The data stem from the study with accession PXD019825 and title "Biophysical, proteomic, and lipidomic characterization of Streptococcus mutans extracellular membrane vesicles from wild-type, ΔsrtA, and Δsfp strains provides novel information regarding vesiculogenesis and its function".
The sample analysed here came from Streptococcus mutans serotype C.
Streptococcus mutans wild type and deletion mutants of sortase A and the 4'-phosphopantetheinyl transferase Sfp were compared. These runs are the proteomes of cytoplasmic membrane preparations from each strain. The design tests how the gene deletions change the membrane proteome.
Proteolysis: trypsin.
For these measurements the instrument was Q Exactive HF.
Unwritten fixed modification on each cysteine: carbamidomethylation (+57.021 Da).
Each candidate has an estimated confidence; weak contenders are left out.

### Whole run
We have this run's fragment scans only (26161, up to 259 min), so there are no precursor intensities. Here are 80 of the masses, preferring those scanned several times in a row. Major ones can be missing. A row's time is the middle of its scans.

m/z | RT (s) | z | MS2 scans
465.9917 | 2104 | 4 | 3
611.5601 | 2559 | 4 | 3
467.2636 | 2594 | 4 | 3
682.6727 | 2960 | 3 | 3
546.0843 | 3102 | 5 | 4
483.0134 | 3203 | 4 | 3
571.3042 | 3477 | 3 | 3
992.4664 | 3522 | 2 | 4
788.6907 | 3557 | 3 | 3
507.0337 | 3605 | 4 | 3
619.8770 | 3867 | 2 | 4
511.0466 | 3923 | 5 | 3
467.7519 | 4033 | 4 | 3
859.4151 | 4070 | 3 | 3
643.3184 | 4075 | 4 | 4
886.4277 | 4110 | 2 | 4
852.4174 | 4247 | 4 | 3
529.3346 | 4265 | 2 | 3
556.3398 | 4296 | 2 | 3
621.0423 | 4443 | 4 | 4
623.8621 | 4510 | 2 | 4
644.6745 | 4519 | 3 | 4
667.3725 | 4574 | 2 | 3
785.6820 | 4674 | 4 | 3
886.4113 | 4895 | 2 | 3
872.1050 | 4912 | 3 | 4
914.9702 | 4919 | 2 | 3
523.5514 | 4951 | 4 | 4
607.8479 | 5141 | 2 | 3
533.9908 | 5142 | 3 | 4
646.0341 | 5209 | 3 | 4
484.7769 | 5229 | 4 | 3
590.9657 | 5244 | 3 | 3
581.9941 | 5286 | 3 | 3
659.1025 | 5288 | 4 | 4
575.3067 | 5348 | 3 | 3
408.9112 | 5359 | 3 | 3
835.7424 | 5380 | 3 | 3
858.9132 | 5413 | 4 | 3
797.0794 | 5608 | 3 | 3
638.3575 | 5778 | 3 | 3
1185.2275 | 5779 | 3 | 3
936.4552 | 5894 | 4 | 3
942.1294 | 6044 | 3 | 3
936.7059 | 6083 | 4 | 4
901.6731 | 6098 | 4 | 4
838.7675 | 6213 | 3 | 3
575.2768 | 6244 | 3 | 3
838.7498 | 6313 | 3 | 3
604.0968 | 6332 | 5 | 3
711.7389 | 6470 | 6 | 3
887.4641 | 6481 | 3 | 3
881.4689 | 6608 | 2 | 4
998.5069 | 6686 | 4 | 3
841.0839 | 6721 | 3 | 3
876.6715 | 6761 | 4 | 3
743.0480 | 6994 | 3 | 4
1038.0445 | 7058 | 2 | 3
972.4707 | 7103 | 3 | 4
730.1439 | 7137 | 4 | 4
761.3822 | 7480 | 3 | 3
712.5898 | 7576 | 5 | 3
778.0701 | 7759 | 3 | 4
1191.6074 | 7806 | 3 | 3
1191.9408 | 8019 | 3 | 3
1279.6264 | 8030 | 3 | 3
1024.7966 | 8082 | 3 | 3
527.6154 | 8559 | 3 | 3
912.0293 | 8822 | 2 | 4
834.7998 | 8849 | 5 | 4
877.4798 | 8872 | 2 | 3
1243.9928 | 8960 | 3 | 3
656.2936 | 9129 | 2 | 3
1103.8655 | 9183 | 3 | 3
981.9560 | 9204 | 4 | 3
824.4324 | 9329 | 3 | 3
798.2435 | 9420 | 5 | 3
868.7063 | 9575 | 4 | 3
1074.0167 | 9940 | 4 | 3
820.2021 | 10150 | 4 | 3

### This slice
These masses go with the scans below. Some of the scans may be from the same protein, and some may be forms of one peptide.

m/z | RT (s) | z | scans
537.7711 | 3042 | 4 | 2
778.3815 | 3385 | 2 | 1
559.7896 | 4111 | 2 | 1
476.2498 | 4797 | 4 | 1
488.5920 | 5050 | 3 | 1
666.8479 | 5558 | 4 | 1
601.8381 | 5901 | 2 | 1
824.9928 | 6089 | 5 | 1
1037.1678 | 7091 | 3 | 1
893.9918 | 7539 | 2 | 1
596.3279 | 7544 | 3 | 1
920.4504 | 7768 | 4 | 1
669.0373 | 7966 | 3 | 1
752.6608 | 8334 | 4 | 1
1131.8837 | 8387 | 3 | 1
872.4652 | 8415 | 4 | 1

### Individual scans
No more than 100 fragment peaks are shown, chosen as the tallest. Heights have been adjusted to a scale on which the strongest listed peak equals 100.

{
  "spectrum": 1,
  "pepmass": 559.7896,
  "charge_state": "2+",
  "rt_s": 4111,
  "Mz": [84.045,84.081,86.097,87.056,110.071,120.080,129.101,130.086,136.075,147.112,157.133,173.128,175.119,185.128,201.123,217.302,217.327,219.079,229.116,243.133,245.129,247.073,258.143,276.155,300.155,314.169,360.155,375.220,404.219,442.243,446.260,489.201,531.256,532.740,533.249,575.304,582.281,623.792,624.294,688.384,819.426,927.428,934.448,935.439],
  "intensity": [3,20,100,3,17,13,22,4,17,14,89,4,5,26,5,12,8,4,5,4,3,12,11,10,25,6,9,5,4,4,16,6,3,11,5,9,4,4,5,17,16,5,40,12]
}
Best candidate: ALDMLEAVEK
Match confidence: 0.99
Matched peaks:
- Imm-E-H2O, 84.045
- Imm-K-NH3, 84.081
- Imm-L/I, 86.097
- y1-H2O, 129.101
- y1-NH3, 130.086
- y1, 147.112
- a2, 157.133
- b2, 185.128
- int. LD-CO, 201.123
- int. DM-CO, 219.079
- int. LD, 229.116
- int. LE, 243.133
- int. ML, 245.129
- int. DM, 247.073
- y2-H2O, 258.143
- y2, 276.155
- b3, 300.155
- int. LEA, 314.169
- int. LDM, 360.155
- y3, 375.220
- y4, 446.260
- int. DMLE, 489.201
- y5, 575.304
- y6, 688.384
- y7, 819.426
- y8, 934.448

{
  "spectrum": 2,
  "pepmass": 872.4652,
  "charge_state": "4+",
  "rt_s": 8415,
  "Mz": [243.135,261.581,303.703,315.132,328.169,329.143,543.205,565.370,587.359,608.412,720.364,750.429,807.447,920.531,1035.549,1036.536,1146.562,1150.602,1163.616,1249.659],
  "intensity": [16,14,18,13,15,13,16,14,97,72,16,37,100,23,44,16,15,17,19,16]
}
Best candidate: no reliable match
Seems to contain ions of: AKVPVIPGSDGEVFTAQEALEIAQDIGYPVMLK (4+), giving y5 587.359, b6 608.412, y7 807.447, y8 920.531, y9 1035.549, y10 1163.616

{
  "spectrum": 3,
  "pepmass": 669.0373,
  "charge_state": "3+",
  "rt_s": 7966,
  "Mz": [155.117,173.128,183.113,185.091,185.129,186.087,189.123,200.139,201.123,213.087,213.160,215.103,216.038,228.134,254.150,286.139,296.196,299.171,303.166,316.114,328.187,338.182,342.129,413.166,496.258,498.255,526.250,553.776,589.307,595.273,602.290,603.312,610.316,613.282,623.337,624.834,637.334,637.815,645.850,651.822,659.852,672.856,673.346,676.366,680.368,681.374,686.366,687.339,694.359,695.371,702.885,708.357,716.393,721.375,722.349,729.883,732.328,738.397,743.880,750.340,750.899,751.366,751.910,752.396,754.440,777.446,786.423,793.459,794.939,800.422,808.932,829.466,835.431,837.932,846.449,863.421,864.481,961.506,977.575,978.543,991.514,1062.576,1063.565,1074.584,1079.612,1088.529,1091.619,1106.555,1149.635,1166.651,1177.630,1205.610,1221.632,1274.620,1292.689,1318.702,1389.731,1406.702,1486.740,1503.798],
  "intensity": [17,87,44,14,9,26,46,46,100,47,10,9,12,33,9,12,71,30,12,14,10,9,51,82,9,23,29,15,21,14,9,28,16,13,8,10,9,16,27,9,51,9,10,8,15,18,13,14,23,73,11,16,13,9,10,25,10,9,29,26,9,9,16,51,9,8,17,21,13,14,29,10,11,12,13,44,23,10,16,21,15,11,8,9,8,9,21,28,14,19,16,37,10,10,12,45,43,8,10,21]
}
Best candidate: LSLPDEAISHLKDVLANLG
Match confidence: 0.90
Matched peaks:
- a2, 173.128
- b2-H2O, 183.113
- y2, 189.123
- b2, 201.123
- y3-NH3, 286.139
- b3-H2O, 296.196
- int. LAN, 299.171
- y3, 303.166
- int. DEA, 316.114
- int. DVL, 328.187
- int. ISH, 338.182
- int. PDE, 342.129
- int. PDEA, 413.166
- int. PDEAI, 526.250
- int. PDEAIS, 613.282
- b7-H2O, 708.357
- b14-H2O²⁺, 750.899
- y16-NH3²⁺, 837.932
- y16²⁺, 846.449
- y10, 1079.612
- y11, 1166.651

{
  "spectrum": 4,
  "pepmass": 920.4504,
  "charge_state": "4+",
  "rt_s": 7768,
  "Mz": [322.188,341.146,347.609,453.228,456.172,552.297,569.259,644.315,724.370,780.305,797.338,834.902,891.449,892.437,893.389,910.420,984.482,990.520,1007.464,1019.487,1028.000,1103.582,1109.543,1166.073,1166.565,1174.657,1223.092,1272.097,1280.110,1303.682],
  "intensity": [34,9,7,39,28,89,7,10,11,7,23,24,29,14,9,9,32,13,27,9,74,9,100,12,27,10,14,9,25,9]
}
Best candidate: AHLMVPQDDINNLYSWLNNFQVLNDTYRER
Match confidence: 0.90
Matched peaks:
- b3, 322.188
- int. PQD, 341.146
- b4, 453.228
- int. PQDD, 456.172
- b5, 552.297
- int. PQDDI, 569.259
- y5, 724.370
- y13²⁺, 834.902
- y14²⁺, 891.449
- b8, 892.437
- y15²⁺, 984.482
- b9, 1007.464
- y16-NH3²⁺, 1019.487
- y16²⁺, 1028.000
- y17²⁺, 1109.543
- y18²⁺, 1166.073
- y18²⁺ M+1, 1166.565
- y19²⁺, 1223.092
- y20²⁺, 1280.110

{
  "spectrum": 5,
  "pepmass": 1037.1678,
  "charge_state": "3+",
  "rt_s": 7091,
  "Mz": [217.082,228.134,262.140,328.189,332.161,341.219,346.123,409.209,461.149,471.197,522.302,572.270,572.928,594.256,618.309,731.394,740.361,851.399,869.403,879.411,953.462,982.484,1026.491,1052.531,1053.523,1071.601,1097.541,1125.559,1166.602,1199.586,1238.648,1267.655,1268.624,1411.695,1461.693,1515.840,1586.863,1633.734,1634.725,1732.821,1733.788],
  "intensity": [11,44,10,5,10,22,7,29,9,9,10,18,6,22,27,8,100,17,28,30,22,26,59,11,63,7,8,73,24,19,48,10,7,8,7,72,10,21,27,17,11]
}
Best candidate: IDVLHDDAFVISEEDGSTIALEPAYFDK
Match confidence: 0.99
Matched peaks:
- int. SE, 217.082
- y2, 262.140
- b3, 328.189
- int. PAY, 332.161
- int. SEE, 346.123
- y3, 409.209
- int. SEED, 461.149
- y4, 572.270
- int. PAYFD, 594.256
- y6, 740.361
- y7-H2O, 851.399
- y7, 869.403
- b8, 879.411
- y8, 982.484
- b9, 1026.491
- y9, 1053.523
- b10, 1125.559
- y10, 1166.602
- b11, 1238.648
- y11, 1267.655
- y13, 1411.695
Looks chimeric with: NSTWAPSFLIQVLPDGTTK (2+), giving y6 618.309, y7 731.394, y10 1071.601, y14 1515.840

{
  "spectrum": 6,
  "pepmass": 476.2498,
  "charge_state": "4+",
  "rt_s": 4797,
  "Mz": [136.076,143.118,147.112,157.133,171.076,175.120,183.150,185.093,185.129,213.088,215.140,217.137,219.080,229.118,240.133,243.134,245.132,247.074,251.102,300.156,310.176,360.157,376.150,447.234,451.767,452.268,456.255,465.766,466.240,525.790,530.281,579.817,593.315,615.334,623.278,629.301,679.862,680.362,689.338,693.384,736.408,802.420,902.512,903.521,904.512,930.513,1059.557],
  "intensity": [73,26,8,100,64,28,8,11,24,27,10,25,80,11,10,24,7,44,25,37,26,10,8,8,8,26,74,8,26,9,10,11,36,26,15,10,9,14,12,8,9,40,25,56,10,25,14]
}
Against scan 1, this peptide measures about 783.41 Da heavier. Shared peaks include that scan's b2, b3 and y1. Shifted by that mass: that scan's y2 to 1059.557 (y8 here).
Best candidate: ALDMLEAVEKLNQHYK
Match confidence: 0.99
Matched peaks:
- Imm-Y, 136.076
- y1, 147.112
- a2, 157.133
- b2, 185.129
- b3, 300.156
- y2, 310.176
- int. LDM, 360.157
- y3, 447.234
- y7²⁺, 465.766
- y8²⁺, 530.281
- y9²⁺, 579.817
- y10²⁺, 615.334
- y11²⁺, 679.862
- y11²⁺ M+1, 680.362
- y5, 689.338
- y12²⁺, 736.408
- y6, 802.420
- y7, 930.513
- y8, 1059.557

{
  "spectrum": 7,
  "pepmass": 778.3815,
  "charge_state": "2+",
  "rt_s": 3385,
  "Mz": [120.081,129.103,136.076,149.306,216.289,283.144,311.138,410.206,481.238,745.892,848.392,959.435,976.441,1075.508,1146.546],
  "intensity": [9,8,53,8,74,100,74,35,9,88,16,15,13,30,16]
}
Best candidate: YFVAVQNCGAALDK
Match confidence: 0.90
Matched peaks:
- Imm-F, 120.081
- Imm-Y, 136.076
- a2, 283.144
- b2, 311.138
- b3, 410.206
- b4, 481.238
- y8, 848.392
- y9-NH3, 959.435
- y9, 976.441
- y10, 1075.508
- y11, 1146.546

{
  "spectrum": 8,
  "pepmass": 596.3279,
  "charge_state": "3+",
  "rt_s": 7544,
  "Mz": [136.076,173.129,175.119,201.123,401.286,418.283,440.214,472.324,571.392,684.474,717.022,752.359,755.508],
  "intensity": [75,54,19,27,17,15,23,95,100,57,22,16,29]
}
Best candidate: SIDNPLNDYALVALLR
Match confidence: 0.90
Matched peaks:
- Imm-Y, 136.076
- a2, 173.129
- y1, 175.119
- b2, 201.123
- y3, 401.286
- int. IDNP, 440.214
- y4, 472.324
- y5, 571.392
- y6, 684.474
- y7, 755.508

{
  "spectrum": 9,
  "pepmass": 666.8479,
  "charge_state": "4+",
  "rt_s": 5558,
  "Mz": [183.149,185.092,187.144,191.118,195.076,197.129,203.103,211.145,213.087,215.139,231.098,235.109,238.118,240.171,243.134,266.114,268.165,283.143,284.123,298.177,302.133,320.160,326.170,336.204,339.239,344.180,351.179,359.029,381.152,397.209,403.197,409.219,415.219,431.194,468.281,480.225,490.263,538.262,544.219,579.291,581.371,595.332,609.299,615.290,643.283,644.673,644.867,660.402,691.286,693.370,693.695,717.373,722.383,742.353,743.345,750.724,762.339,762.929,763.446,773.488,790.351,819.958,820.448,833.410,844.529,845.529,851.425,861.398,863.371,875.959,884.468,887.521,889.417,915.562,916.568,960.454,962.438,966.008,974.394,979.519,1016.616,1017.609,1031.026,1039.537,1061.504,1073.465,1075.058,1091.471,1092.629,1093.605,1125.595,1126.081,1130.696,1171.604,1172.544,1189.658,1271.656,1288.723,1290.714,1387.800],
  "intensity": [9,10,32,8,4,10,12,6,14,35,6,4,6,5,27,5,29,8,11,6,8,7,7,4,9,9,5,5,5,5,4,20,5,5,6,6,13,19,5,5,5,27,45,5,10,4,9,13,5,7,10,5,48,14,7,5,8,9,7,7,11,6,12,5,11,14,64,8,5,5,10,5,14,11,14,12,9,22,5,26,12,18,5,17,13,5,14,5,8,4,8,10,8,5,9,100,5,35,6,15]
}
Best candidate: ATIETAFYENHVVPLKELAEAYR
Match confidence: 0.99
Matched peaks:
- int. PL-CO, 183.149
- int. TI-CO, 187.144
- int. VP, 197.129
- int. PL, 211.145
- int. ET-H2O, 213.087
- int. TI, 215.139
- int. ET, 231.098
- int. AY, 235.109
- int. IE, 243.134
- b3-H2O, 268.165
- int. ETA-H2O, 284.123
- int. ETA, 302.133
- int. TAF, 320.160
- int. TIE-H2O, 326.170
- int. HVV, 336.204
- int. PLK, 339.239
- int. TIE, 344.180
- int. NHV, 351.179
- int. ENH, 381.152
- b4-H2O, 397.209
- y3, 409.219
- b4, 415.219
- int. PLKE, 468.281
- y8²⁺, 490.263
- y4, 538.262
- y10²⁺, 595.332
- y5, 609.299
- y11²⁺, 644.867
- y6, 722.383
- y19³⁺, 750.724
- y13²⁺, 762.929
- y14²⁺, 819.958
- y7-H2O, 833.410
- y7, 851.425
- y15-NH3²⁺, 875.959
- y15²⁺, 884.468
- y16²⁺, 966.008
- y8, 979.519
- y17-NH3²⁺, 1031.026
- y17²⁺, 1039.537
- y18²⁺, 1075.058
- y10, 1189.658
- y11, 1288.723
- y12, 1387.800
Looks chimeric with: TTLTAAITTVLAR (2+), giving b2 203.103, y6 660.402, y7 773.488, y8 844.529, y9 915.562, y10 1016.616

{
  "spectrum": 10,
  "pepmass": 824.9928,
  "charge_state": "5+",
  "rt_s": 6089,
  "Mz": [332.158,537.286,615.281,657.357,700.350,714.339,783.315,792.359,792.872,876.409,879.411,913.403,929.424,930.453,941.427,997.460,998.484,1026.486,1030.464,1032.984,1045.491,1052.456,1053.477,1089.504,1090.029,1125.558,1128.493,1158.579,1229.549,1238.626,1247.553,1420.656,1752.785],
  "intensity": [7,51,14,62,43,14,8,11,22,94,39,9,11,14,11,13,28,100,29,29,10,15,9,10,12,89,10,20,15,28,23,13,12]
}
Compared with scan 5, this peptide measures about 1011.45 Da heavier. Shared peaks include that scan's b8, b9, b10 and b11. Moved by the same mass: scan 5's y3 to 1420.656 (y12 here).
Best candidate: IDVLHDDAFVISEEDGSTIALEPAYFDKTNDYPAGHR
Match confidence: 0.90
Matched peaks:
- int. PAY, 332.158
- y5, 537.286
- y6, 700.350
- y13²⁺, 792.359
- y15²⁺, 876.409
- b8, 879.411
- y8, 929.424
- y17²⁺, 997.460
- a9, 998.484
- b9, 1026.486
- y9, 1030.464
- y18²⁺, 1032.984
- b10, 1125.558
- y10, 1158.579
- b11, 1238.626
- y12, 1420.656

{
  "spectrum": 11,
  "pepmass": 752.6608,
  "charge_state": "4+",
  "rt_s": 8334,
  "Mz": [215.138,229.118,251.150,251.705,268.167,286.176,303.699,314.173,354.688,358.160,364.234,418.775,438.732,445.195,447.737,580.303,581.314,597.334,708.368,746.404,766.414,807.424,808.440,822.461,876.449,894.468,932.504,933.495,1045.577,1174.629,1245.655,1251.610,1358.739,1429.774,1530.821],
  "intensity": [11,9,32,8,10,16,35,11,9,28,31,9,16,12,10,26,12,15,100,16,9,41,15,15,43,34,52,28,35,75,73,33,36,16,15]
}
Best candidate: LHLSEQVSLEDILTALAELSVEENVKK
Match confidence: 0.99
Matched peaks:
- int. LT, 215.138
- int. DI, 229.118
- b2, 251.150
- int. LTA-H2O, 268.167
- int. LTA, 286.176
- b6²⁺, 354.688
- int. LED, 358.160
- b3, 364.234
- b8-H2O²⁺, 438.732
- int. SLED, 445.195
- b8²⁺, 447.737
- b5, 580.303
- b6, 708.368
- y6, 746.404
- b7, 807.424
- y15²⁺, 822.461
- b8-H2O, 876.449
- b8, 894.468
- y8, 932.504
- y9, 1045.577
- y10, 1174.629
- y11, 1245.655
- b11, 1251.610
- y12, 1358.739
- y13, 1429.774
- y14, 1530.821

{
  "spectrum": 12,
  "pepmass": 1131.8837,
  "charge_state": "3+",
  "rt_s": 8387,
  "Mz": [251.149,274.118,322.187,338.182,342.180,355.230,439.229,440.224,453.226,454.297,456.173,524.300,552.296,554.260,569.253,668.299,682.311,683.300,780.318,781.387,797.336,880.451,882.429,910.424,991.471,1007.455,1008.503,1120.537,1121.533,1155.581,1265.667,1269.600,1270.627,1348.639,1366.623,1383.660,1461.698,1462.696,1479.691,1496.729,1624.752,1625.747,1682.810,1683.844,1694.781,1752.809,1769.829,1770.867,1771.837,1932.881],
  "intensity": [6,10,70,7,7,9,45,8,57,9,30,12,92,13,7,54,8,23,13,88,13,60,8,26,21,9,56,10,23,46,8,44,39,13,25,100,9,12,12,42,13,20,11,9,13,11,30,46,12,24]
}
Relative to scan 4, the neutral mass is about 285.14 Da lighter. Recurring here: that scan's b3, b4, b5 and b9. Shifted by that mass: scan 4's y5 to 439.229 (y3 here).
Best candidate: AHLMVPQDDINNLYSWLNNFQVLNDTYR
Match confidence: 0.99
Matched peaks:
- int. HL, 251.149
- int. SW, 274.118
- b3, 322.187
- y2, 338.182
- y3, 439.229
- b4, 453.226
- int. PQDD, 456.173
- a5, 524.300
- b5, 552.296
- y4, 554.260
- int. PQDDI, 569.253
- y5, 668.299
- int. PQDDIN, 683.300
- y6, 781.387
- y7, 880.451
- y8-NH3, 991.471
- b9, 1007.455
- y8, 1008.503
- b10, 1120.537
- y9, 1155.581
- y10, 1269.600
- b12, 1348.639
- y11-NH3, 1366.623
- y11, 1383.660
- b13, 1461.698
- y24-NH3²⁺, 1462.696
- y12, 1496.729
- b14, 1624.752
- b14 M+1, 1625.747
- y13, 1682.810
- b15-NH3, 1694.781
- y14-NH3, 1752.809
- y14, 1769.829

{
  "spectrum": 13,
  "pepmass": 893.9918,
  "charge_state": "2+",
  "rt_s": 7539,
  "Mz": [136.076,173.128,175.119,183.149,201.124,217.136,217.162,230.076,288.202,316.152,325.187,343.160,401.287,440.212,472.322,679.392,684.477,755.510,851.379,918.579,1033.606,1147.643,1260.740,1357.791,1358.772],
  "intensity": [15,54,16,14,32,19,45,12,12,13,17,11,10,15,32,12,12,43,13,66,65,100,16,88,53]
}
Same neutral mass as scan 8, in a different charge state and at about the same time. Shared peaks include scan 8's b2, y1, y3, y4, y6 and y7.
Best candidate: SIDNPLNDYALVALLR
Match confidence: 0.99
Matched peaks:
- Imm-Y, 136.076
- a2, 173.128
- y1, 175.119
- b2, 201.124
- int. DN, 230.076
- y2, 288.202
- b3, 316.152
- int. NPL, 325.187
- int. IDN, 343.160
- y3, 401.287
- int. IDNP, 440.212
- y4, 472.322
- y12²⁺, 679.392
- y6, 684.477
- y7, 755.510
- b8-H2O, 851.379
- y8, 918.579
- y9, 1033.606
- y10, 1147.643
- y11, 1260.740
- y12, 1357.791

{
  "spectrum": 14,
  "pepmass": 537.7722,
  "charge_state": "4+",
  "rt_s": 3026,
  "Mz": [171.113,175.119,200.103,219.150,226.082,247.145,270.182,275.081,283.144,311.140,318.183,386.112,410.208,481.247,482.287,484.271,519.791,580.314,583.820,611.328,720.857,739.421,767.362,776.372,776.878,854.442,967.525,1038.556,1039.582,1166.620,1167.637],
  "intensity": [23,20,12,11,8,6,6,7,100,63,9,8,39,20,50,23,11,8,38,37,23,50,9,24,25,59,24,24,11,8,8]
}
Compared with scan 7, the neutral mass is about 592.31 Da heavier. Shared peaks include scan 7's b2, b3 and b4.
Best candidate: YFVAVQNCGAALDKEGHLR
Match confidence: 0.99
Matched peaks:
- int. VA, 171.113
- y1, 175.119
- int. GAA, 200.103
- y6³⁺, 247.145
- int. VAV, 270.182
- int. NC, 275.081
- a2, 283.144
- b2, 311.140
- int. FVA, 318.183
- b3, 410.208
- b4, 481.247
- y4, 482.287
- y8²⁺, 484.271
- y9²⁺, 519.791
- b5, 580.314
- y11²⁺, 583.820
- y5, 611.328
- y13²⁺, 720.857
- y6, 739.421
- y14-NH3²⁺, 776.372
- y14-NH3²⁺ M+1, 776.878
- y7, 854.442
- y8, 967.525
- y9, 1038.556
- y11, 1166.620

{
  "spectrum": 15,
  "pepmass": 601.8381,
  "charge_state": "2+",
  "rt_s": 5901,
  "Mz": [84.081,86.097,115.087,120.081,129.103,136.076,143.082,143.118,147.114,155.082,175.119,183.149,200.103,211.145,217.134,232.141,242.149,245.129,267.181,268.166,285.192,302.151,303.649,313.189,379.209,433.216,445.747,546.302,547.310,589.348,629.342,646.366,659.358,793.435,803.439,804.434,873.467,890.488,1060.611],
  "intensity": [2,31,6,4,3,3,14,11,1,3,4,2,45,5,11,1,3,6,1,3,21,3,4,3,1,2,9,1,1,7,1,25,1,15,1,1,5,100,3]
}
Best candidate: AAGLPFGPLFGR
Match confidence: 0.99
Matched peaks:
- Imm-L/I, 86.097
- a2, 115.087
- Imm-F, 120.081
- b2, 143.082
- int. GP, 155.082
- y1, 175.119
- int. LP-CO, 183.149
- b3, 200.103
- int. LP, 211.145
- int. PF-CO, 217.134
- y2, 232.141
- int. AGL, 242.149
- int. PF, 245.129
- int. GLP, 268.166
- a4, 285.192
- int. PFG, 302.151
- b4, 313.189
- y3, 379.209
- y8²⁺, 445.747
- y5, 589.348
- y6-NH3, 629.342
- y6, 646.366
- int. PFGPLF, 659.358
- y7, 793.435
- y8-NH3, 873.467
- y8, 890.488

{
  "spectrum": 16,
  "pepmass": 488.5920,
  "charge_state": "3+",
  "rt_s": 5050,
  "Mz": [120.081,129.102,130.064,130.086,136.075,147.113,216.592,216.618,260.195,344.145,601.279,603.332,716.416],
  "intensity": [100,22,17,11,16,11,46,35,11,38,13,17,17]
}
Best candidate: KEVDEFLDDIIK
Match confidence: 0.90
Matched peaks:
- Imm-F, 120.081
- y1-H2O, 129.102
- y1-NH3, 130.086
- y1, 147.113
- y2, 260.195
- int. EVD, 344.145
- b5, 601.279
- y5, 603.332
- y6, 716.416

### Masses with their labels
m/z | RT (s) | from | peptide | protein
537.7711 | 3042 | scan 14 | YFVAVQNCGAALDKEGHLR | phosphoenolpyruvate carboxykinase (ATP) (A0AAX1K3W5)
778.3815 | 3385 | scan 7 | YFVAVQNCGAALDK | phosphoenolpyruvate carboxykinase (ATP) (A0AAX1K3W5)
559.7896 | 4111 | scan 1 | ALDMLEAVEK | addA
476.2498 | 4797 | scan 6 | ALDMLEAVEKLNQHYK | addA
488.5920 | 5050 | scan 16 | KEVDEFLDDIIK | gpsB
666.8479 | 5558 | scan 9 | ATIETAFYENHVVPLKELAEAYR | phosphoenolpyruvate carboxykinase (ATP) (A0AAX1K3W5)
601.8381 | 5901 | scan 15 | AAGLPFGPLFGR | rnz
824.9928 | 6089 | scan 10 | IDVLHDDAFVISEEDGSTIALEPAYFDKTNDYPAGHR | phosphoenolpyruvate carboxykinase (ATP) (A0AAX1K3W5)
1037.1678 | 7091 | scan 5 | IDVLHDDAFVISEEDGSTIALEPAYFDK | phosphoenolpyruvate carboxykinase (ATP) (A0AAX1K3W5)
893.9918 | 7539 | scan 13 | SIDNPLNDYALVALLR | addA
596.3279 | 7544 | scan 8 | SIDNPLNDYALVALLR | addA
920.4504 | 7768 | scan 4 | AHLMVPQDDINNLYSWLNNFQVLNDTYRER | phosphoenolpyruvate carboxykinase (ATP) (A0AAX1K3W5)
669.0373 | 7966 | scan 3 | LSLPDEAISHLKDVLANLG | phosphoenolpyruvate carboxykinase (ATP) (A0AAX1K3W5)
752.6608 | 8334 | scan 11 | LHLSEQVSLEDILTALAELSVEENVKK | addA
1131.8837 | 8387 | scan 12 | AHLMVPQDDINNLYSWLNNFQVLNDTYR | phosphoenolpyruvate carboxykinase (ATP) (A0AAX1K3W5)
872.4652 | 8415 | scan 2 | unassigned | -

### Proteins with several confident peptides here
- Scans 1, 6, 8, 11 and 13: 4 peptides of ATP-dependent helicase/nuclease subunit A (addA, Q8DT76). These scans cover residues 626-641, 985-1000 and 1067-1093 of its 1212 residues.
- Scans 3, 4, 5, 7, 9, 10, 12 and 14: 8 peptides of phosphoenolpyruvate carboxykinase (ATP) (IGS65_001645, A0AAX1K3W5). These scans cover residues 24-46, 137-166, 277-313, 317-335 and 528-546 of its 546 residues.